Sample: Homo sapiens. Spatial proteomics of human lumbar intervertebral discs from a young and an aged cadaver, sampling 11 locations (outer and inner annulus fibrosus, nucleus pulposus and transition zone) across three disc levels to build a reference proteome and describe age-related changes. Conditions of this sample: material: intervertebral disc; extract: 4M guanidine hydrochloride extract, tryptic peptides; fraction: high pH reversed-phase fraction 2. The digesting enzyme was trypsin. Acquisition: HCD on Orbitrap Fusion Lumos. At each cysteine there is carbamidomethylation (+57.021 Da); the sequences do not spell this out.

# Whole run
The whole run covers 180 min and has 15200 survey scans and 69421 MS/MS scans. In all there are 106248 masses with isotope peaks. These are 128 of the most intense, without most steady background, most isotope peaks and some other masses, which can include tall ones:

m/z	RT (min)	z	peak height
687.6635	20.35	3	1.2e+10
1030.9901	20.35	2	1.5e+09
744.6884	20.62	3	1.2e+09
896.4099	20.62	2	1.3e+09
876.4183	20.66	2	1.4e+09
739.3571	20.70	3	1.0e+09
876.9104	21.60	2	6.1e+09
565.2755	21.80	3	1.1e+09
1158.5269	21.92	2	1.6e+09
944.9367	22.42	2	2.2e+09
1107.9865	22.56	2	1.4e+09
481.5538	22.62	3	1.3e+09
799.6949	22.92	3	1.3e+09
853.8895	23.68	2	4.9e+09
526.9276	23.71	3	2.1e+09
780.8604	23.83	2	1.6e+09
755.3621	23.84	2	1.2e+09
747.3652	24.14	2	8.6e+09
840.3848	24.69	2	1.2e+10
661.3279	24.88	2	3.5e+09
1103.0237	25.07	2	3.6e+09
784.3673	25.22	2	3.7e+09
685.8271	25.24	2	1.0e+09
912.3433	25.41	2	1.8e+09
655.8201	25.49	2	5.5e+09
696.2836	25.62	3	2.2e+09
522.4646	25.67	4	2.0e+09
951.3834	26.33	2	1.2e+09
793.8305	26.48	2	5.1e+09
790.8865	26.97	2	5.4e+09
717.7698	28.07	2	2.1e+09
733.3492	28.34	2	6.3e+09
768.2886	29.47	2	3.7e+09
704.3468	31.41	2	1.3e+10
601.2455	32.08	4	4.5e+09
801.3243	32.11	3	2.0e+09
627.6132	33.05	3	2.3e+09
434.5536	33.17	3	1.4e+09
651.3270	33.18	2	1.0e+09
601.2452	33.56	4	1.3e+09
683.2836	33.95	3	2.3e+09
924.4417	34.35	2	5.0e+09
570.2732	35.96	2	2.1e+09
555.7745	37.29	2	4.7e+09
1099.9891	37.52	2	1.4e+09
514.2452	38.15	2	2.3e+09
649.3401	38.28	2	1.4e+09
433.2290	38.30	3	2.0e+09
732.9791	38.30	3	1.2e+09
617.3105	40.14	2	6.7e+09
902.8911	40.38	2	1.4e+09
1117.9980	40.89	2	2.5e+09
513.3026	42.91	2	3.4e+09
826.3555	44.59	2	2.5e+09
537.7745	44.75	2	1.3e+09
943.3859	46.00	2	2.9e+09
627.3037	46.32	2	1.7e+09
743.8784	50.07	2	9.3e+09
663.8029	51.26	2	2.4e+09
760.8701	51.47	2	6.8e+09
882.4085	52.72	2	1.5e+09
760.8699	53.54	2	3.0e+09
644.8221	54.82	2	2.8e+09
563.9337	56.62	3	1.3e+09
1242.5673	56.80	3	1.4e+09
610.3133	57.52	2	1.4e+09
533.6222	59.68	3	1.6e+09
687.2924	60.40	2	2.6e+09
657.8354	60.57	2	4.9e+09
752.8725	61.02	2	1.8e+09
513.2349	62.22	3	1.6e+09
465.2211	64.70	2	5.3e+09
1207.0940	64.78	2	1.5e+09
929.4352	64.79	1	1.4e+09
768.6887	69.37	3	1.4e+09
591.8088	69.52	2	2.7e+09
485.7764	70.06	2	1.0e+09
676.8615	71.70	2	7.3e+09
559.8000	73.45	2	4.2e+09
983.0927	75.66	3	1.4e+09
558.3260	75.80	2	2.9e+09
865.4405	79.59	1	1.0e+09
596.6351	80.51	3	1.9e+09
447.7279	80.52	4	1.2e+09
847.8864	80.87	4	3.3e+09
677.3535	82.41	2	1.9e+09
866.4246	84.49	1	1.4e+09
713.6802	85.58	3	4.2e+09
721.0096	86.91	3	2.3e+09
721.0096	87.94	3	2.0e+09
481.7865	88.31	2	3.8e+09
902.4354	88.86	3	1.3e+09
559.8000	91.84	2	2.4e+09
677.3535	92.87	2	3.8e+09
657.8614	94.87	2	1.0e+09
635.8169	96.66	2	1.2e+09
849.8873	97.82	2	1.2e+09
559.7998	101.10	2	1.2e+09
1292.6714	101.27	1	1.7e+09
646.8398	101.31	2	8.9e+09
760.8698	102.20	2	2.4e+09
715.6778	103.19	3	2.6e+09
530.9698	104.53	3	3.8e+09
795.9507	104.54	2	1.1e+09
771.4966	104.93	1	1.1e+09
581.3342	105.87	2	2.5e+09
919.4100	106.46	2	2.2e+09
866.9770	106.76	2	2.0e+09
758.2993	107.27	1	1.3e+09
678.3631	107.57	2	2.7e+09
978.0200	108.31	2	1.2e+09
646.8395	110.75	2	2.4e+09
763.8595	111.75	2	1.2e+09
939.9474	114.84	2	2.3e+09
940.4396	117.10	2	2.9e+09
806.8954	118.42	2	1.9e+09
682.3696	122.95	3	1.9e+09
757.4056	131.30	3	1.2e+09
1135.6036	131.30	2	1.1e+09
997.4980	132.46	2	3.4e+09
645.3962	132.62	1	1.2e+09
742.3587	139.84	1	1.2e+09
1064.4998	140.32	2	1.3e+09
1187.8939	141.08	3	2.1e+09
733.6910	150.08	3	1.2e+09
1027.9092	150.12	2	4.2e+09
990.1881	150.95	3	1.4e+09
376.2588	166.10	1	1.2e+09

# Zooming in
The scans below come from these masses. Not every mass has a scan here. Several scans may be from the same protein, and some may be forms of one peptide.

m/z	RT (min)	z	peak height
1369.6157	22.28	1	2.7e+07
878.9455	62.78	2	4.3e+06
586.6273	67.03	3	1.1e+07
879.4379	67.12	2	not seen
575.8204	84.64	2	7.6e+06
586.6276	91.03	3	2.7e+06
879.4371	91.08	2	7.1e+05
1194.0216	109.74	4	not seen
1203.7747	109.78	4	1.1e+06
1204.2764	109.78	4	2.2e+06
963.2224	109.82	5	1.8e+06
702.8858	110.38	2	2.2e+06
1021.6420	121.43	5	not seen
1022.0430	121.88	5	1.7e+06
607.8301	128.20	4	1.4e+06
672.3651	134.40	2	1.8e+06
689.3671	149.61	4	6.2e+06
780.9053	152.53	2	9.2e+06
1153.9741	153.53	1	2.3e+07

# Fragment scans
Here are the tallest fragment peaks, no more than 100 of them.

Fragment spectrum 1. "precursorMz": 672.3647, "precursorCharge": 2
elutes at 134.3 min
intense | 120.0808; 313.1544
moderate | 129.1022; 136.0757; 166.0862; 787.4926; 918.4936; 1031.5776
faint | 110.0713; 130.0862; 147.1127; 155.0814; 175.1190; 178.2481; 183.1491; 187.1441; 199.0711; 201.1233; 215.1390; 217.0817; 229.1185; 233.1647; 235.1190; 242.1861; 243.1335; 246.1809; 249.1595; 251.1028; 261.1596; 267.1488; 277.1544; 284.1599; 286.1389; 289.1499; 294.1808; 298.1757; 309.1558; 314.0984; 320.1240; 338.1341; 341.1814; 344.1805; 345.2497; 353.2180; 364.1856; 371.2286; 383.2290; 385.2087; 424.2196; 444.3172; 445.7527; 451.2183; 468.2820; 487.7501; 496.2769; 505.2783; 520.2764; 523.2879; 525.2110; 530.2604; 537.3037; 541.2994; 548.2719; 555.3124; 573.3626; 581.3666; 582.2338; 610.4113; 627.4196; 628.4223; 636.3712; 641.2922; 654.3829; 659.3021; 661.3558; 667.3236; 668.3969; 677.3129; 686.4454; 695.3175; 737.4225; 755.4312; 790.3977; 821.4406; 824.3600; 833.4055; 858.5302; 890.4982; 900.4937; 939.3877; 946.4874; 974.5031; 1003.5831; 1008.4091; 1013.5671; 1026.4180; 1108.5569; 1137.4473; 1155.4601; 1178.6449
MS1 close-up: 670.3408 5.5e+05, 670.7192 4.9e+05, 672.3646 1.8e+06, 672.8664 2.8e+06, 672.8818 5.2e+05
Match: LKEPISSYIFF
P(correct): 99%
Fragment assignments: {"120.0808": "immonium F", "136.0757": "immonium Y", "166.0862": "y1", "201.1233": "int IS", "233.1647": "int IF-CO", "242.1861": "b2", "249.1595": "int YI-CO", "251.1028": "int SY", "261.1596": "int IF", "277.1544": "int YI", "298.1757": "int PIS", "313.1544": "y2", "320.1240": "int SSY-H2O", "338.1341": "int SSY", "353.2180": "b3-H2O", "364.1856": "int SYI", "371.2286": "b3", "385.2087": "int PISS", "424.2196": "int YIF", "451.2183": "int ISSY", "468.2820": "b4", "548.2719": "int PISSY", "581.3666": "b5", "661.3558": "int PISSYI", "668.3969": "b6", "737.4225": "b7-H2O", "755.4312": "b7", "890.4982": "a8", "918.4936": "b8", "1003.5831": "a9", "1013.5671": "b9-H2O", "1031.5776": "b9", "1178.6449": "b10"}

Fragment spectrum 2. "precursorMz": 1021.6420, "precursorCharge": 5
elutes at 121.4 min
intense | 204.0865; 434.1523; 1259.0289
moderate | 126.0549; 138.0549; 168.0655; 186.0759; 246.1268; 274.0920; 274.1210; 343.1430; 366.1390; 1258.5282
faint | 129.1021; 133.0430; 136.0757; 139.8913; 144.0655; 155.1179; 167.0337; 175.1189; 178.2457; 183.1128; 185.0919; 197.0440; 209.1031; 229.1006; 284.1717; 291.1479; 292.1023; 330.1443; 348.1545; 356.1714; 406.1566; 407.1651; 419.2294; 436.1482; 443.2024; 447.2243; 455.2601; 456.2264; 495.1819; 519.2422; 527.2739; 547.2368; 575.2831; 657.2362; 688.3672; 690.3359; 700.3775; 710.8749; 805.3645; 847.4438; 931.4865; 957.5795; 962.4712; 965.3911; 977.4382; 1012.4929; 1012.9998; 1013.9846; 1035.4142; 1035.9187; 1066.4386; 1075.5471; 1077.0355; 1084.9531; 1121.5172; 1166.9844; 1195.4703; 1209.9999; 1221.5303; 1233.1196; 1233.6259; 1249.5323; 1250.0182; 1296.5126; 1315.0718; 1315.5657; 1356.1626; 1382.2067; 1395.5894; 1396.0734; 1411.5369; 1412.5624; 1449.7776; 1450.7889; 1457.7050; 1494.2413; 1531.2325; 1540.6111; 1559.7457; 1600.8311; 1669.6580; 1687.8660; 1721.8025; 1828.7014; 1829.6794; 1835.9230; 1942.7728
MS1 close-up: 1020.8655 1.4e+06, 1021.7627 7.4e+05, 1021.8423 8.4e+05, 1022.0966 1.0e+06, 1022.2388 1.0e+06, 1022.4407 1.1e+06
Match: MNLTVMCPSIDPLHYHHLTYIR carrying about 2393 Da of N-glycan of unsettled composition
P(correct): 90%
Fragment assignments: {"133.0430": "immonium C(cam)", "136.0757": "immonium Y", "138.0549": "HexNAc fragment", "144.0655": "HexNAc fragment", "168.0655": "HexNAc-2H2O", "175.1189": "y1", "186.0759": "HexNAc-H2O", "204.0865": "HexNAc", "274.0920": "NeuAc-H2O", "292.1023": "NeuAc", "366.1390": "HexHexNAc", "443.2024": "b4-NH3", "657.2362": "HexHexNAcNeuAc", "690.3359": "b6", "805.3645": "b14++", "931.4865": "y15++", "1077.0355": "y17++", "1233.6259": "y20++", "1356.1626": "Y0++", "1449.7776": "y11", "1450.7889": "y11 isotope", "1457.7050": "Y1++"}

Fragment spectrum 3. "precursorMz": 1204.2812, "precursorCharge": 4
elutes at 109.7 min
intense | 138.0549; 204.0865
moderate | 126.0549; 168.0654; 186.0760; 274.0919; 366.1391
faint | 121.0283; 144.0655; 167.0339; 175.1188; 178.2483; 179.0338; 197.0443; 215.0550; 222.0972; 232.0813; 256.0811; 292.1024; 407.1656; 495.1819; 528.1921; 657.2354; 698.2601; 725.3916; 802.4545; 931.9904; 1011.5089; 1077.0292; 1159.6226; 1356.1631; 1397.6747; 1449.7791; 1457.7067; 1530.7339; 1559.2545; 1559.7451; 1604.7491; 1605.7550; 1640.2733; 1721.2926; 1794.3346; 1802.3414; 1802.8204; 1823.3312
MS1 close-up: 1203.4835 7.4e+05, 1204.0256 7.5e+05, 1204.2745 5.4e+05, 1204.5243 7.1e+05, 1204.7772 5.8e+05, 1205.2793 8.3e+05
Match: MN[+2100.7615]LTVMCPSIDPLHYHHLTYIR selected as M+2
P(correct): 90%
Fragment assignments: {"138.0549": "HexNAc fragment", "144.0655": "HexNAc fragment", "168.0654": "HexNAc-2H2O", "175.1188": "y1", "186.0760": "HexNAc-H2O", "204.0865": "HexNAc", "274.0919": "NeuAc-H2O", "292.1024": "NeuAc", "366.1391": "HexHexNAc", "528.1921": "Hex2HexNAc", "657.2354": "HexHexNAcNeuAc", "725.3916": "y11++", "802.4545": "y6", "1011.5089": "y16++", "1077.0292": "y17++", "1356.1631": "Y0++", "1449.7791": "y11", "1457.7067": "Y1++", "1530.7339": "Y1+Fuc++", "1559.2545": "Y2++", "1559.7451": "Y2++ isotope", "1640.2733": "Y3++", "1721.2926": "Y4++", "1802.3414": "Y5++"}

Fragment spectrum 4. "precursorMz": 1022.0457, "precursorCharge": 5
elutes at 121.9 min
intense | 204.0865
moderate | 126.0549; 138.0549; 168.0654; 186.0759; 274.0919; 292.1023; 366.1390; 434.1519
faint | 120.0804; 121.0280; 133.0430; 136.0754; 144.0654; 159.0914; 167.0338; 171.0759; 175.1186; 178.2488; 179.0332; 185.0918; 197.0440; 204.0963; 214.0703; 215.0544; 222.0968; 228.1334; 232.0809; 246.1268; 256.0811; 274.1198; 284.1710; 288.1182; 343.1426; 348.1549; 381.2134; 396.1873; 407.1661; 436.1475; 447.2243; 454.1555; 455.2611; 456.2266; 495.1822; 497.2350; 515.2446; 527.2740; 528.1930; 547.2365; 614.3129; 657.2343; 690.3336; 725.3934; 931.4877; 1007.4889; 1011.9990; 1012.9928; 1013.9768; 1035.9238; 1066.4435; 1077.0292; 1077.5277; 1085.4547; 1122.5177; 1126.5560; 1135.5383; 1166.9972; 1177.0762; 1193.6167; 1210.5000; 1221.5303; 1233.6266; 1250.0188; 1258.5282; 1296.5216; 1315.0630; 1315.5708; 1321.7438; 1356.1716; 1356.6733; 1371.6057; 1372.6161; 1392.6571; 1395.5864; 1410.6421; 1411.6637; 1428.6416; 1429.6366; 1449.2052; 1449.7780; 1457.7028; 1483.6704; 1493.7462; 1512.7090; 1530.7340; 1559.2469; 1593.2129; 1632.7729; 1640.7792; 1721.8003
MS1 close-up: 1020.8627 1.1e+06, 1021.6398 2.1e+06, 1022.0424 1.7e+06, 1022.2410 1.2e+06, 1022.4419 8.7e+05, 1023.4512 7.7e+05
Match: MNLTVMCPSIDPLHYHHLTYIR carrying about 2394 Da of N-glycan of unsettled composition, taking the precursor as the M+1 isotope peak
P(correct): 90%
Fragment assignments: {"133.0430": "immonium C(cam)", "136.0754": "immonium Y", "138.0549": "HexNAc fragment", "144.0654": "HexNAc fragment", "168.0654": "HexNAc-2H2O", "175.1186": "y1", "185.0918": "int PS", "186.0759": "HexNAc-H2O", "204.0865": "HexNAc", "228.1334": "int NL", "366.1390": "HexHexNAc", "528.1930": "Hex2HexNAc", "690.3336": "b6", "725.3934": "y11++", "931.4877": "y15++", "1077.0292": "y17++", "1122.5177": "b19-NH3++", "1126.5560": "y18++", "1177.0762": "y19++", "1233.6266": "y20++", "1356.1716": "Y0++", "1356.6733": "Y0++ isotope", "1449.7780": "y11", "1457.7028": "Y1++", "1559.2469": "Y2++"}

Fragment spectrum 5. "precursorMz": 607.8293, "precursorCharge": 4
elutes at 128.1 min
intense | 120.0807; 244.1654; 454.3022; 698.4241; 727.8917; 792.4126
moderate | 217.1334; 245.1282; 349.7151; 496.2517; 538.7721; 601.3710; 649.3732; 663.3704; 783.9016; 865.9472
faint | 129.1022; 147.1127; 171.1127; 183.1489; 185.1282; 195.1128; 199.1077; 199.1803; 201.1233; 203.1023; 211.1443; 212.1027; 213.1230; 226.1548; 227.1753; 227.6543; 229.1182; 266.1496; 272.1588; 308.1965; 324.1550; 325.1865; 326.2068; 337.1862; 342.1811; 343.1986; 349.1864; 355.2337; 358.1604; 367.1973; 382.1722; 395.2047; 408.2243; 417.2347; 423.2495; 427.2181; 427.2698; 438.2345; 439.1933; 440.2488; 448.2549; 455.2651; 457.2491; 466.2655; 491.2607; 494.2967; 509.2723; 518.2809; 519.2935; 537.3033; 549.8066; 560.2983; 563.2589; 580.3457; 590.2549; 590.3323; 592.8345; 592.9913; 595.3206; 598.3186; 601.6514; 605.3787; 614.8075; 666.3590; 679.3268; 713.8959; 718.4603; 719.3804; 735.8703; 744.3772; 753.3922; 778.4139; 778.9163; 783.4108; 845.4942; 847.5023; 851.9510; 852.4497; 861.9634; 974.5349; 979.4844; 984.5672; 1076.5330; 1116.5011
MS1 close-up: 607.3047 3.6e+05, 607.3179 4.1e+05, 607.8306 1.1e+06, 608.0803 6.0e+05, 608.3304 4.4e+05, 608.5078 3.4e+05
Match: LLQLHLEHNNLEEFPFPLPK
P(correct): 99%
Fragment assignments: {"120.0807": "immonium F", "129.1022": "y1-H2O", "147.1127": "y1", "183.1489": "int PL-CO", "199.1803": "a2", "211.1443": "int PL", "217.1334": "int FP-CO", "226.1548": "y2-H2O", "227.1753": "b2", "227.6543": "y4++", "244.1654": "y2", "245.1282": "int FP", "308.1965": "int PLP", "342.1811": "int PFP", "349.7151": "y6++", "355.2337": "b3", "423.2495": "y7++", "454.3022": "y4", "455.2651": "int PFPL", "549.8066": "b9++", "598.3186": "b10-NH3++", "601.3710": "y5", "605.3787": "b5", "663.3704": "b11++", "698.4241": "y6", "718.4603": "b6", "719.3804": "b12-NH3++", "727.8917": "b12++", "783.4108": "b13-H2O++", "783.9016": "b13-NH3++", "792.4126": "b13++", "845.4942": "y7", "847.5023": "b7", "865.9472": "b14++", "974.5349": "y8", "984.5672": "b8"}

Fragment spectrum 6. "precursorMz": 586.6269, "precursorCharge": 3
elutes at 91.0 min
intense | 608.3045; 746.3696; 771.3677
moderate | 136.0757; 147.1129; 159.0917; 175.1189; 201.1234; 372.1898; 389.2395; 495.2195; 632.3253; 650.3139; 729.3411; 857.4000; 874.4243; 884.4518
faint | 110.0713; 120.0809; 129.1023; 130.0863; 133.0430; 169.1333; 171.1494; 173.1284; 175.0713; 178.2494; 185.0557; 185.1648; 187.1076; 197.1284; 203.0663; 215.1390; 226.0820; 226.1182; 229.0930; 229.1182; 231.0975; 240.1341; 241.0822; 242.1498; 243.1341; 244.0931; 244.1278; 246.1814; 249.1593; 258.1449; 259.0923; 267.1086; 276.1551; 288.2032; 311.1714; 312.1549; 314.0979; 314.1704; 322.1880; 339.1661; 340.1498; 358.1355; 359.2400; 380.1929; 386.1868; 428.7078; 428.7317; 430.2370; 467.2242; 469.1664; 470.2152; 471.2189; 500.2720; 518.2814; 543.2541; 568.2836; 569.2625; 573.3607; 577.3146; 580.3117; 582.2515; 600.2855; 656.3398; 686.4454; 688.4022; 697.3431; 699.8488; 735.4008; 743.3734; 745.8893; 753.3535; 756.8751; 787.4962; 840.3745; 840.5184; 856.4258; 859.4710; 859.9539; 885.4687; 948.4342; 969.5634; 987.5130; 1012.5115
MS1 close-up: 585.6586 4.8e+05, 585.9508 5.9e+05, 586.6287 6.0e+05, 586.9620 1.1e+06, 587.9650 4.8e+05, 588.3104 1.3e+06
Match: N[+0.9840]LEHLYLQNNEIEK
P(correct): 98%
Fragment assignments: {"110.0713": "immonium H", "129.1023": "y1-H2O", "130.0863": "y1-NH3", "136.0757": "immonium Y", "147.1129": "y1", "201.1234": "a2", "215.1390": "int LE-CO", "226.0820": "int NE-H2O", "229.0930": "int NN", "229.1182": "b2", "242.1498": "int LQ", "243.1341": "int LE", "244.0931": "int NE", "258.1449": "y2-H2O", "267.1086": "int EH", "276.1551": "y2", "340.1498": "b3-H2O", "358.1355": "int NNE", "380.1929": "int LEH", "386.1868": "b6++", "389.2395": "y3", "428.7078": "y7-H2O++", "467.2242": "a4", "471.2189": "int NNEI", "495.2195": "b4", "500.2720": "y4-H2O", "518.2814": "y4", "543.2541": "int EHLY", "580.3117": "a5", "608.3045": "b5", "632.3253": "y5", "729.3411": "y6-NH3", "743.3734": "a6", "746.3696": "y6", "753.3535": "b6-H2O", "756.8751": "y12-NH3++", "771.3677": "b6", "857.4000": "y7-NH3", "874.4243": "y7", "884.4518": "b7", "987.5130": "y8", "1012.5115": "b8"}

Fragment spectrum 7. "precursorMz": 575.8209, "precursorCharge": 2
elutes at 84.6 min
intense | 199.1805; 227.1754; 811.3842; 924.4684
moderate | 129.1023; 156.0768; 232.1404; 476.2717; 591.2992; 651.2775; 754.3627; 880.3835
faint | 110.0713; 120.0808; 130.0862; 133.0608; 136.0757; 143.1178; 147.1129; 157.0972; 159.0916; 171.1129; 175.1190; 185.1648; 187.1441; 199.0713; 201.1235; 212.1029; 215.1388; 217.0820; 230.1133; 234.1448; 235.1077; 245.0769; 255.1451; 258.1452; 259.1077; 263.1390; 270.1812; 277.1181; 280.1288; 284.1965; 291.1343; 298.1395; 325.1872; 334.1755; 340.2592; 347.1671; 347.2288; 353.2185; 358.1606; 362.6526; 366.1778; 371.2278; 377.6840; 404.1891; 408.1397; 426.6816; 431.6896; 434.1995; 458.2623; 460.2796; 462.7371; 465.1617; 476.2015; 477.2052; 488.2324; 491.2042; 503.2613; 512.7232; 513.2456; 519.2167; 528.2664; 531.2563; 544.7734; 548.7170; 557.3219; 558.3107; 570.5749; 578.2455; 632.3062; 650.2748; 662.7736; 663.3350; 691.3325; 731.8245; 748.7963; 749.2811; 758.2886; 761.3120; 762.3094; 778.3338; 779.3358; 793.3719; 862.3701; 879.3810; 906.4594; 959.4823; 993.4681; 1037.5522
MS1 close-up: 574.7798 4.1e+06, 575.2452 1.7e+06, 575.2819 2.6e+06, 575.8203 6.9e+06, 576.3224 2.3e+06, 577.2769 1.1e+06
Match: LLLGYN[+0.9840]EISK
P(correct): 99%
Fragment assignments: {"129.1023": "y1-H2O", "130.0862": "y1-NH3", "136.0757": "immonium Y", "143.1178": "int LG-CO", "147.1129": "y1", "171.1129": "int LG", "199.1805": "a2", "201.1235": "int IS", "217.0820": "int N[+0.9840]E-CO", "227.1754": "b2", "234.1448": "y2", "245.0769": "int N[+0.9840]E", "284.1965": "int LLG", "334.1755": "int LGY", "340.2592": "b3", "347.2288": "y3", "358.1606": "int N[+0.9840]EI", "377.6840": "y6++", "408.1397": "int YN[+0.9840]E", "458.2623": "y4-H2O", "462.7371": "y8++", "465.1617": "int GYN[+0.9840]E", "476.2717": "y4", "591.2992": "y5", "754.3627": "y6", "793.3719": "y7-H2O", "811.3842": "y7", "906.4594": "y8-H2O", "924.4684": "y8", "1037.5522": "y9"}

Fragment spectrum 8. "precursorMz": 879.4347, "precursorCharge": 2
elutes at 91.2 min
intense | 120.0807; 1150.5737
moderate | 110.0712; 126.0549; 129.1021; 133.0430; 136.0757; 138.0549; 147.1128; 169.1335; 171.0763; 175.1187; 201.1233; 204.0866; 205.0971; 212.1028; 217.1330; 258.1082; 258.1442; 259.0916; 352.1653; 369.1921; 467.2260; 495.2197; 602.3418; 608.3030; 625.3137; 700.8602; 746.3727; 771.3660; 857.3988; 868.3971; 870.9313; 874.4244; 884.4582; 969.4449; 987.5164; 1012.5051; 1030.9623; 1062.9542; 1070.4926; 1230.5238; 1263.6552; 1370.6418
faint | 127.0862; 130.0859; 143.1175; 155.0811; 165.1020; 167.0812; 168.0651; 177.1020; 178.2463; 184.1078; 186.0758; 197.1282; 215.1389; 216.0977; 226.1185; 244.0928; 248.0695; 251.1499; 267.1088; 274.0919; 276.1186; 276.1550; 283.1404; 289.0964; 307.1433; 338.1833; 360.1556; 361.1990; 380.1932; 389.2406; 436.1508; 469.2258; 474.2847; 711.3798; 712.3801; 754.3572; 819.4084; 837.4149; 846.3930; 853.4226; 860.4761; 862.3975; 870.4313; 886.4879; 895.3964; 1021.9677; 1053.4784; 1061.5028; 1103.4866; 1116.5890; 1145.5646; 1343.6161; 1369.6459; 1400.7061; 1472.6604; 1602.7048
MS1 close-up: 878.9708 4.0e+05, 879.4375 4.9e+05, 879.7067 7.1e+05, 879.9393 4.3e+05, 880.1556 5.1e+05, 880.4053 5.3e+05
Same neutral mass as scan 6, in a different charge state and at about the same time. The peaks in common include scan 6's b7, b8, y1, y2, y3, y6, y7 and y8.
Match: N[+0.9840]LEHLYLQNNEIEK
P(correct): 98%
Fragment assignments: {"110.0712": "immonium H", "129.1021": "y1-H2O", "130.0859": "y1-NH3", "136.0757": "immonium Y", "147.1128": "y1", "201.1233": "a2", "258.1442": "y2-H2O", "276.1550": "y2", "380.1932": "int LEH", "389.2406": "y3", "467.2260": "a4", "495.2197": "b4", "608.3030": "b5", "700.8602": "y11++", "746.3727": "y6", "771.3660": "b6", "857.3988": "y7-NH3", "870.4313": "parent-H2O++", "870.9313": "parent-NH3++", "874.4244": "y7", "884.4582": "b7", "987.5164": "y8", "1012.5051": "b8", "1150.5737": "y9", "1263.6552": "y10", "1369.6459": "b11", "1370.6418": "b11 isotope", "1400.7061": "y11"}

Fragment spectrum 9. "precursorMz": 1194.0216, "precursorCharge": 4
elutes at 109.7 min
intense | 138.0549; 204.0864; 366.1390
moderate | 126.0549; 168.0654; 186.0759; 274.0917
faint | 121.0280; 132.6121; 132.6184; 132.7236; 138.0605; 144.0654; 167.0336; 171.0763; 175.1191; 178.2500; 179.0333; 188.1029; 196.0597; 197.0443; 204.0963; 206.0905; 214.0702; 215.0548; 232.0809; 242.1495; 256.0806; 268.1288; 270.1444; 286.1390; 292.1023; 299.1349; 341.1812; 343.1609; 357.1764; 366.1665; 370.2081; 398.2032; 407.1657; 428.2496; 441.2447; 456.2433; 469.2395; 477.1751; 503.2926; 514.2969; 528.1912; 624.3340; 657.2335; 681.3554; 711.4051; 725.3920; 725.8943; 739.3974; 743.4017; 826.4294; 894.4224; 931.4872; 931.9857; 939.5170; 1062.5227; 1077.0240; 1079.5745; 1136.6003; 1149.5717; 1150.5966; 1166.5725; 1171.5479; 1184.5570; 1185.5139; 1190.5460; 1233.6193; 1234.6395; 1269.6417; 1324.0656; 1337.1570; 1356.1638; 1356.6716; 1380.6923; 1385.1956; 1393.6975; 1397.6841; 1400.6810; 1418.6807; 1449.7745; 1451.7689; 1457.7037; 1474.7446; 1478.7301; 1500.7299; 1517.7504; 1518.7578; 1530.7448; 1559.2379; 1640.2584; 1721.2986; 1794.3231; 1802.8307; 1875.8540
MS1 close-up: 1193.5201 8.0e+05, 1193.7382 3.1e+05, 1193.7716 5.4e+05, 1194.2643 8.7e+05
Match: MN[+2059.7349]LTVMCPSIDPLHYHHLTYIR selected as M+2
P(correct): 90%
Fragment assignments: {"138.0549": "HexNAc fragment", "144.0654": "HexNAc fragment", "168.0654": "HexNAc-2H2O", "175.1191": "y1", "186.0759": "HexNAc-H2O", "204.0864": "HexNAc", "274.0917": "NeuAc-H2O", "292.1023": "NeuAc", "366.1390": "HexHexNAc", "428.2496": "int NLTV", "528.1912": "Hex2HexNAc", "657.2335": "HexHexNAcNeuAc", "725.3920": "y11++", "725.8943": "y11++ isotope", "931.4872": "y15++", "931.9857": "y15++ isotope", "939.5170": "y7", "1077.0240": "y17++", "1233.6193": "y20++", "1356.1638": "Y0++", "1356.6716": "Y0++ isotope", "1449.7745": "y11", "1457.7037": "Y1++", "1530.7448": "Y1+Fuc++", "1559.2379": "Y2++", "1640.2584": "Y3++", "1721.2986": "Y4++"}

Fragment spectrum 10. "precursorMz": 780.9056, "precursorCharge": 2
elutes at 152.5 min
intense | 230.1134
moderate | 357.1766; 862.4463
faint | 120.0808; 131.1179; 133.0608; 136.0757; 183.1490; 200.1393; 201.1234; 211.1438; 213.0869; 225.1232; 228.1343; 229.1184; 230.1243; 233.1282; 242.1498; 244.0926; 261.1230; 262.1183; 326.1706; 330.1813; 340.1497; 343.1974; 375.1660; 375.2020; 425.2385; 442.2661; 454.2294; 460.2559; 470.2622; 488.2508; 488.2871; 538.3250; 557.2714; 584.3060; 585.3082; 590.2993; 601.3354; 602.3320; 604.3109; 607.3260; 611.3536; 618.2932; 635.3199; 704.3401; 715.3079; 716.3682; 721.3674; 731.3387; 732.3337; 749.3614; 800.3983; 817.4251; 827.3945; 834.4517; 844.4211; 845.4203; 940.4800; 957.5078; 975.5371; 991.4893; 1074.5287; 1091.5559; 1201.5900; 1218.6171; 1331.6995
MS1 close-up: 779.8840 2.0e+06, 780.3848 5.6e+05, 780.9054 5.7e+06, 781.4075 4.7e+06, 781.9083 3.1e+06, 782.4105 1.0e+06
Match: LQDIPYNIFNLPN
P(correct): 99%
Fragment assignments: {"120.0808": "immonium F", "133.0608": "y1", "136.0757": "immonium Y", "183.1490": "int IP-CO", "200.1393": "int NI-CO", "201.1234": "int DI-CO", "211.1438": "int IP", "213.0869": "y2-NH3", "225.1232": "b2-NH3", "228.1343": "int NI", "229.1184": "int DI", "230.1134": "y2", "233.1282": "int PY-CO", "242.1498": "b2", "244.0926": "int QD", "261.1230": "int PY", "262.1183": "int FN", "326.1706": "y3-NH3", "340.1497": "b3-NH3", "343.1974": "y3", "357.1766": "b3", "375.1660": "int PYN", "375.2020": "int NIF", "442.2661": "a4", "454.2294": "int QDIP", "470.2622": "b4", "488.2508": "int IPYN", "488.2871": "int IFNL", "604.3109": "y5", "635.3199": "int PYNIF", "749.3614": "int PYNIFN", "827.3945": "b7-NH3", "844.4211": "b7", "940.4800": "b8-NH3", "957.5078": "b8", "1074.5287": "y9-NH3", "1091.5559": "y9", "1201.5900": "b10-NH3", "1218.6171": "b10", "1331.6995": "b11"}

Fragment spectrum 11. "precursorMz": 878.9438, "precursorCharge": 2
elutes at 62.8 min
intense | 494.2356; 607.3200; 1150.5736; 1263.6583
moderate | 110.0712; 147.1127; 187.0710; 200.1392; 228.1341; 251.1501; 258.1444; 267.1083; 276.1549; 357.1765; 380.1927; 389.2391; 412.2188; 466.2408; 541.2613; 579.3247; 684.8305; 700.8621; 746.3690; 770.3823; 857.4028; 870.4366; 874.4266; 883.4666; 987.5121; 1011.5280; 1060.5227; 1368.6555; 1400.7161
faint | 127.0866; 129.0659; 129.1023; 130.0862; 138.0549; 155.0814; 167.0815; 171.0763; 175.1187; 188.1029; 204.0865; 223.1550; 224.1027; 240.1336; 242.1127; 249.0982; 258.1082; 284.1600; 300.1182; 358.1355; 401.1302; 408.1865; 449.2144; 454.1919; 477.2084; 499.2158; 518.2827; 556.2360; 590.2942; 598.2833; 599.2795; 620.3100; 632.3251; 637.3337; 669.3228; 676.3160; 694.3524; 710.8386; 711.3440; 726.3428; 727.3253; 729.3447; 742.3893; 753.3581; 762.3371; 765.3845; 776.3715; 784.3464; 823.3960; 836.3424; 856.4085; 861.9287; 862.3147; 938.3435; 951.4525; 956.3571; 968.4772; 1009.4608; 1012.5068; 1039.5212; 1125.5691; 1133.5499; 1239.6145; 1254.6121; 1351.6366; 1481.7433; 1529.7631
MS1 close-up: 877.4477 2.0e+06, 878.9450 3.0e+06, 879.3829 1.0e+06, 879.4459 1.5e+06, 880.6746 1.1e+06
Against scan 8, the neutral mass is about 0.98 Da lighter. Recurring here: scan 8's y3, y6, y7, y8, y9, y10, y11 and y11++. Moved by the same mass: that scan's b4 to 494.2356, b5 to 607.3200, b6 to 770.3823, b7 to 883.4666, b8 to 1011.5280.
Match: NLEHLYLQNNEIEK
P(correct): 99%
Fragment assignments: {"110.0712": "immonium H", "129.1023": "y1-H2O", "130.0862": "y1-NH3", "147.1127": "y1", "200.1392": "a2", "223.1550": "int HL-CO", "228.1341": "b2", "249.0982": "int EH-H2O", "251.1501": "int HL", "258.1444": "y2-H2O", "267.1083": "int EH", "276.1549": "y2", "357.1765": "b3", "358.1355": "int NNE", "380.1927": "int LEH", "389.2391": "y3", "466.2408": "a4", "477.2084": "b4-NH3", "494.2356": "b4", "518.2827": "y4", "579.3247": "a5", "590.2942": "b5-NH3", "607.3200": "b5", "620.3100": "b10++", "632.3251": "y5", "676.3160": "b11-NH3++", "684.8305": "b11++", "700.8621": "y11++", "729.3447": "y6-NH3", "742.3893": "a6", "746.3690": "y6", "753.3581": "b6-NH3", "765.3845": "y12++", "770.3823": "b6", "856.4085": "y7-H2O", "857.4028": "y7-NH3", "870.4366": "parent-NH3++", "874.4266": "y7", "883.4666": "b7", "987.5121": "y8", "1011.5280": "b8", "1125.5691": "b9", "1133.5499": "y9-NH3", "1150.5736": "y9", "1239.6145": "b10", "1263.6583": "y10", "1351.6366": "b11-NH3", "1368.6555": "b11", "1400.7161": "y11", "1481.7433": "b12", "1529.7631": "y12"}

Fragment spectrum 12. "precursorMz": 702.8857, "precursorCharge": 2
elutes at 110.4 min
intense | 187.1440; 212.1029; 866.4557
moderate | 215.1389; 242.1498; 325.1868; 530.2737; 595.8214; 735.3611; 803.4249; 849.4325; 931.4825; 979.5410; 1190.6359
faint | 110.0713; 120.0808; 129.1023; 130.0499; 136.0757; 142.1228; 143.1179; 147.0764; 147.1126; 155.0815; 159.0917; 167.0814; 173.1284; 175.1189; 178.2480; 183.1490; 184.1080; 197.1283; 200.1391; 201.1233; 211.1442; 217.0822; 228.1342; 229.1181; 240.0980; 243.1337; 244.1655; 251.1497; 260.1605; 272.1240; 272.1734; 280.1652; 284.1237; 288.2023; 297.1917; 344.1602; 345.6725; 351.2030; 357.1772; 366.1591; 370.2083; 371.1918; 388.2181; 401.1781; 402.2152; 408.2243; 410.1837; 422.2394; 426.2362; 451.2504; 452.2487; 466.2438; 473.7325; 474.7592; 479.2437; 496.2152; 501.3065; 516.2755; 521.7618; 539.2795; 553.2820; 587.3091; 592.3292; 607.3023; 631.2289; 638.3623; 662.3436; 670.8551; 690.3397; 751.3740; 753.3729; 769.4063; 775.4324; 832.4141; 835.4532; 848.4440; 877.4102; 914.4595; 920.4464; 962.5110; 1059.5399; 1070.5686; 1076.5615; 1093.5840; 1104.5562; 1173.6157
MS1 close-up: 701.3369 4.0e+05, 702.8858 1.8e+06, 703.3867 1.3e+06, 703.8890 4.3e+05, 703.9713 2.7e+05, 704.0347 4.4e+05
Match: TIPNIPMHIQQL
P(correct): 99%
Fragment assignments: {"110.0713": "immonium H", "183.1490": "int IP-CO", "184.1080": "int PN-CO", "187.1440": "a2", "197.1283": "b2-H2O", "200.1391": "int NI-CO", "211.1442": "int IP", "212.1029": "int PN", "215.1389": "b2", "228.1342": "int NI", "242.1498": "y2-H2O", "243.1337": "y2-NH3", "251.1497": "int HI", "260.1605": "y2", "325.1868": "int IPN", "366.1591": "int PMH", "370.2083": "y3-H2O", "371.1918": "y3-NH3", "388.2181": "y3", "408.2243": "b4-H2O", "422.2394": "int PNIP", "426.2362": "b4", "479.2437": "int IPMH", "501.3065": "y4", "553.2820": "int PNIPM", "587.3091": "y10-NH3++", "595.8214": "y10++", "607.3023": "int PMHIQ", "638.3623": "y5", "690.3397": "int PNIPMH", "735.3611": "int PMHIQQ", "769.4063": "y6", "849.4325": "y7-NH3", "866.4557": "y7", "962.5110": "y8-NH3", "979.5410": "y8", "1076.5615": "y9-NH3", "1093.5840": "y9", "1173.6157": "y10-NH3", "1190.6359": "y10"}

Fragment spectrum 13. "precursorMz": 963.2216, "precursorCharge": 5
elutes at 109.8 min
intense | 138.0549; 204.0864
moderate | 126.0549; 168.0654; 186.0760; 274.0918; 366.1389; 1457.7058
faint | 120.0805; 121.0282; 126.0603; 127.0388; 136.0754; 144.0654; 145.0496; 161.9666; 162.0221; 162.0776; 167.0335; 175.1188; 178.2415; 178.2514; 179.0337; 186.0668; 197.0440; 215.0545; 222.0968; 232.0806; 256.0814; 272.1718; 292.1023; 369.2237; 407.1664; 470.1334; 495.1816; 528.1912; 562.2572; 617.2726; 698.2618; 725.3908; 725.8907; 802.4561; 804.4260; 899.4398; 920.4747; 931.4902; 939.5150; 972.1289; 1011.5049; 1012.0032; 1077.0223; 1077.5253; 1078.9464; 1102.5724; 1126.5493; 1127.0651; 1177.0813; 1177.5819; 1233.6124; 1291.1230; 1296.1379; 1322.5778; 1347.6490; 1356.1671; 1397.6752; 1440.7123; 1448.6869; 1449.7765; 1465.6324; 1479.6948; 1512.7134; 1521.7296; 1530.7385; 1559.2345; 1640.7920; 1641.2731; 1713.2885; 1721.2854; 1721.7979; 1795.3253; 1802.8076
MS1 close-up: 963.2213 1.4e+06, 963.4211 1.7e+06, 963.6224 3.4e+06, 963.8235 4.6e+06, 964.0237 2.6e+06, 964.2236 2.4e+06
Match: MN[+2100.7615]LTVMCPSIDPLHYHHLTYIR
P(correct): 90%
Fragment assignments: {"136.0754": "immonium Y", "138.0549": "HexNAc fragment", "144.0654": "HexNAc fragment", "168.0654": "HexNAc-2H2O", "175.1188": "y1", "186.0760": "HexNAc-H2O", "204.0864": "HexNAc", "274.0918": "NeuAc-H2O", "292.1023": "NeuAc", "366.1389": "HexHexNAc", "528.1912": "Hex2HexNAc", "725.3908": "y11++", "725.8907": "y11++ isotope", "802.4561": "y6", "931.4902": "y15++", "939.5150": "y7", "1011.5049": "y16++", "1012.0032": "y16++ isotope", "1077.0223": "y17++", "1077.5253": "y17++ isotope", "1102.5724": "y8", "1126.5493": "y18++", "1177.0813": "y19++", "1177.5819": "y19++ isotope", "1233.6124": "y20++", "1356.1671": "Y0++", "1449.7765": "y11", "1457.7058": "Y1++", "1530.7385": "Y1+Fuc++", "1559.2345": "Y2++", "1721.2854": "Y4++", "1721.7979": "Y4++ isotope"}

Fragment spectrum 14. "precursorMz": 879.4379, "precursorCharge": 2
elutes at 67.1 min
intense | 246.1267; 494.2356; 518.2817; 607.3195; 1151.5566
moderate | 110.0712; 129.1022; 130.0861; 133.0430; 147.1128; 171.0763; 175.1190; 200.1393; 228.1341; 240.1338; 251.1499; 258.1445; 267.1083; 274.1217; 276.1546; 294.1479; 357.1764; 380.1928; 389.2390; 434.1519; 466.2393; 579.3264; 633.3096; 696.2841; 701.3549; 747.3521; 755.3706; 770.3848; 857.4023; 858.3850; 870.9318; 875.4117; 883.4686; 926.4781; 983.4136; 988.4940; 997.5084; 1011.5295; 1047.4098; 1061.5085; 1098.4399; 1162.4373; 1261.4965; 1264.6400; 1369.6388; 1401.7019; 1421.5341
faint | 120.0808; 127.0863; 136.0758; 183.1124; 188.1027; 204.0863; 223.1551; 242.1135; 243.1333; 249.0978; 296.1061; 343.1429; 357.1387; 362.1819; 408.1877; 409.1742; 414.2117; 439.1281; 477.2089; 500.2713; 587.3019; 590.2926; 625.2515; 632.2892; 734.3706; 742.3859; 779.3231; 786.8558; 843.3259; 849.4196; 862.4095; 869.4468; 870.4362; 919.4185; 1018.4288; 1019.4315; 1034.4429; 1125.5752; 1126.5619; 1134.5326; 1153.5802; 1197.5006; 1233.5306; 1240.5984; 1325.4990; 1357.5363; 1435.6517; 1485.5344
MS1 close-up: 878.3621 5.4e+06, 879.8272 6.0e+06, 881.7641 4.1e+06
Same neutral mass as scan 6, at another charge, but 24 min earlier. A modification may sit on another residue here, which would move the fragments between the two sites. Shared peaks include scan 6's y1, y2, y3 and y4.
Match: NLEHLYLQNN[+0.9840]EIEK
P(correct): 99%
Fragment assignments: {"110.0712": "immonium H", "129.1022": "y1-H2O", "130.0861": "y1-NH3", "136.0758": "immonium Y", "147.1128": "y1", "200.1393": "a2", "223.1551": "int HL-CO", "228.1341": "b2", "243.1333": "int LE", "249.0978": "int EH-H2O", "251.1499": "int HL", "258.1445": "y2-H2O", "267.1083": "int EH", "276.1546": "y2", "357.1764": "b3", "362.1819": "int LEH-H2O", "380.1928": "int LEH", "389.2390": "y3", "414.2117": "int HLY", "466.2393": "a4", "477.2089": "b4-NH3", "494.2356": "b4", "500.2713": "y4-H2O", "518.2817": "y4", "579.3264": "a5", "590.2926": "b5-NH3", "607.3195": "b5", "633.3096": "y5", "701.3549": "y11++", "742.3859": "a6", "747.3521": "y6", "770.3848": "b6", "857.4023": "y7-H2O", "858.3850": "y7-NH3", "870.4362": "parent-H2O++", "870.9318": "parent-NH3++", "875.4117": "y7", "883.4686": "b7", "988.4940": "y8", "1011.5295": "b8", "1125.5752": "b9", "1134.5326": "y9-NH3", "1151.5566": "y9", "1240.5984": "b10", "1264.6400": "y10", "1369.6388": "b11", "1401.7019": "y11"}

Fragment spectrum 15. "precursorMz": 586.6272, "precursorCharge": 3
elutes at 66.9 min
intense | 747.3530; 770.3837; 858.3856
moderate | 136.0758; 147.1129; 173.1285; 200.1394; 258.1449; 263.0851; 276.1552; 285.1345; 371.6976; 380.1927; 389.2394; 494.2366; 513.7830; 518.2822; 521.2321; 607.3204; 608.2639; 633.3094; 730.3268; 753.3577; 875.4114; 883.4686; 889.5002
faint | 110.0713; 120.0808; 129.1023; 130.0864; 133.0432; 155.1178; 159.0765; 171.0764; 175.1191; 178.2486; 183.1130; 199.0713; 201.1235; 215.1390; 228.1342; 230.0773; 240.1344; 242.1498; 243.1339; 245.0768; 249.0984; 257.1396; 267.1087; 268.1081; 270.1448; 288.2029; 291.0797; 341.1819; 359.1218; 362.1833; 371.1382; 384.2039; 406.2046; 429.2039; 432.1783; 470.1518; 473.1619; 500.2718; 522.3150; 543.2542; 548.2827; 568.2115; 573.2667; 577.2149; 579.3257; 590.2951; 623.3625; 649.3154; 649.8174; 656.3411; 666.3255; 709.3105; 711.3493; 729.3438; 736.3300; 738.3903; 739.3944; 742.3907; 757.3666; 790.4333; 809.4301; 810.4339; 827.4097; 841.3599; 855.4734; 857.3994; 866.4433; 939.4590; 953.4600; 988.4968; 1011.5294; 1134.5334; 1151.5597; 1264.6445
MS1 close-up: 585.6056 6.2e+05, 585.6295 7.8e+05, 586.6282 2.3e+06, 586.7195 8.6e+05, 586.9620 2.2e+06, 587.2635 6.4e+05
The same precursor as scan 6, but 24 min earlier. A modification may sit on another residue here, which would move the fragments between the two sites. The peaks in common include that scan's y1, y2, y3 and y4.
Match: NLEHLYLQNN[+0.9840]EIEK
P(correct): 98%
Fragment assignments: {"110.0713": "immonium H", "129.1023": "y1-H2O", "130.0864": "y1-NH3", "136.0758": "immonium Y", "147.1129": "y1", "200.1394": "a2", "215.1390": "int LE-CO", "228.1342": "b2", "230.0773": "int NN[+0.9840]", "242.1498": "int LQ", "243.1339": "int LE", "245.0768": "int N[+0.9840]E", "249.0984": "int EH-H2O", "258.1449": "y2-H2O", "267.1087": "int EH", "276.1552": "y2", "359.1218": "int NN[+0.9840]E", "362.1833": "int LEH-H2O", "380.1927": "int LEH", "389.2394": "y3", "429.2039": "y7-H2O++", "494.2366": "b4", "500.2718": "y4-H2O", "518.2822": "y4", "543.2542": "int EHLY", "579.3257": "a5", "590.2951": "b5-NH3", "607.3204": "b5", "633.3094": "y5", "729.3438": "y6-H2O", "730.3268": "y6-NH3", "742.3907": "a6", "747.3530": "y6", "753.3577": "b6-NH3", "757.3666": "y12-NH3++", "770.3837": "b6", "855.4734": "a7", "857.3994": "y7-H2O", "858.3856": "y7-NH3", "866.4433": "b7-NH3", "875.4114": "y7", "883.4686": "b7", "988.4968": "y8", "1011.5294": "b8", "1134.5334": "y9-NH3", "1151.5597": "y9", "1264.6445": "y10"}

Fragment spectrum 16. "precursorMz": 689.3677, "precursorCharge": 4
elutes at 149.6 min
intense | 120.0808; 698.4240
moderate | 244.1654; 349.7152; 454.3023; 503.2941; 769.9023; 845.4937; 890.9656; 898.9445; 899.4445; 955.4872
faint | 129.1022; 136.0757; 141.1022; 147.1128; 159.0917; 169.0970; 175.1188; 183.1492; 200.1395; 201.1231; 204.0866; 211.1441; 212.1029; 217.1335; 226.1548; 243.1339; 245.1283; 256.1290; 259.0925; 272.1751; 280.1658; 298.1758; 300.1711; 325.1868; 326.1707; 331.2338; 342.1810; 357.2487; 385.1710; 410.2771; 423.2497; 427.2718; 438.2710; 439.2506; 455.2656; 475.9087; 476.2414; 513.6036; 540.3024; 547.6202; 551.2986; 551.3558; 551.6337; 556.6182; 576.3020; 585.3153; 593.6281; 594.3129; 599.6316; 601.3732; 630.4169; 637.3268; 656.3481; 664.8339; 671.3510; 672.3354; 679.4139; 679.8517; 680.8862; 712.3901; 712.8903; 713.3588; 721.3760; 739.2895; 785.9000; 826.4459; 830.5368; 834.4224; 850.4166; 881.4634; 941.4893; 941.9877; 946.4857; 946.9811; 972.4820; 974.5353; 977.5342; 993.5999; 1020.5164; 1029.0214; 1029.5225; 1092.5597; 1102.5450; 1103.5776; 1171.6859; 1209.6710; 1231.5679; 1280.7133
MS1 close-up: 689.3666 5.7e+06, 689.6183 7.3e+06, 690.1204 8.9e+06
Against scan 5, the neutral mass is about 326.15 Da heavier. The peaks in common include scan 5's y2, y4, y5, y6, y6++, y7, y7++ and y8. Moved by the same mass, divided by the ion's charge: scan 5's b11++ to 826.4459 (b14++ here), b12++ to 890.9656 (b15++ here), b13++ to 955.4872 (b16++ here), b14++ to 1029.0214 (b17++ here).
Match: LPNLLQLHLEHN[+0.9840]N[+0.9840]LEEFPFPLPK
P(correct): 95%
Fragment assignments: {"120.0808": "immonium F", "129.1022": "y1-H2O", "147.1128": "y1", "183.1492": "a2", "211.1441": "b2", "212.1029": "int PN", "217.1335": "int FP-CO", "226.1548": "y2-H2O", "243.1339": "int LE", "244.1654": "y2", "245.1283": "int FP", "259.0925": "int EE", "325.1868": "b3", "342.1810": "int PFP", "349.7152": "y6++", "357.2487": "y3", "410.2771": "a4", "423.2497": "y7++", "438.2710": "b4", "454.3023": "y4", "455.2656": "int PFPL", "513.6036": "b13+++", "551.2986": "b14+++", "551.3558": "b5", "551.6337": "b14+++ isotope", "594.3129": "b15+++", "601.3732": "y5", "637.3268": "b16+++", "679.4139": "b6", "698.4240": "y6", "712.3901": "b12++", "712.8903": "b12++ isotope", "769.9023": "b13++", "826.4459": "b14++", "845.4937": "y7", "890.9656": "b15++", "946.4857": "b16-H2O++", "946.9811": "b16-NH3++", "955.4872": "b16++", "974.5353": "y8", "1020.5164": "b17-NH3++", "1029.0214": "b17++", "1029.5225": "y17-H2O++", "1102.5450": "y18++", "1103.5776": "y9", "1171.6859": "b10"}

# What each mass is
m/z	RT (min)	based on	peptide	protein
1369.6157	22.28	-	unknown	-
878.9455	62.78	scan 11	NLEHLYLQNNEIEK	OMD
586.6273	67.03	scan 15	NLEHLYLQNN[+0.9840]EIEK	OMD
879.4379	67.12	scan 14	NLEHLYLQNN[+0.9840]EIEK	OMD
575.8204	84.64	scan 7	LLLGYN[+0.9840]EISK	OMD
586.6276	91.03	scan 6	N[+0.9840]LEHLYLQNNEIEK	OMD
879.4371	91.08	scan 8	N[+0.9840]LEHLYLQNNEIEK	OMD
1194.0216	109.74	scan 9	MN[+2059.7349]LTVMCPSIDPLHYHHLTYIR selected as M+2	OMD
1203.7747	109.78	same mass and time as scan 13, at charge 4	MN[+2100.7615]LTVMCPSIDPLHYHHLTYIR	OMD
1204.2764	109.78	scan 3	MN[+2100.7615]LTVMCPSIDPLHYHHLTYIR selected as M+2	OMD
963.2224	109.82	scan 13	MN[+2100.7615]LTVMCPSIDPLHYHHLTYIR	OMD
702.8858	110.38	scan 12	TIPNIPMHIQQL	OMD
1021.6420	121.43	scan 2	MNLTVMCPSIDPLHYHHLTYIR, glycosylated (about 2393 Da of glycan, composition uncertain)	OMD
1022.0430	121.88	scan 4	MNLTVMCPSIDPLHYHHLTYIR plus an N-glycan near 2394 Da; its composition is open, taking the precursor as the M+1 isotope peak	OMD
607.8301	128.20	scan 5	LLQLHLEHNNLEEFPFPLPK	OMD
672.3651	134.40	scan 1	LKEPISSYIFF	OMD
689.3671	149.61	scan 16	LPNLLQLHLEHN[+0.9840]N[+0.9840]LEEFPFPLPK	OMD
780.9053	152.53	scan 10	LQDIPYNIFNLPN	OMD
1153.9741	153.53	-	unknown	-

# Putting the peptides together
- Scans 1, 2, 3, 4, 5, 6, 7, 8, 9, 10, 11, 12, 13, 14, 15 and 16: 8 peptides of Osteomodulin (OMD, Q99983). These scans cover residues 85-96, 140-162, 167-176, 269-281, 301-336 and 342-352 of its 421 residues.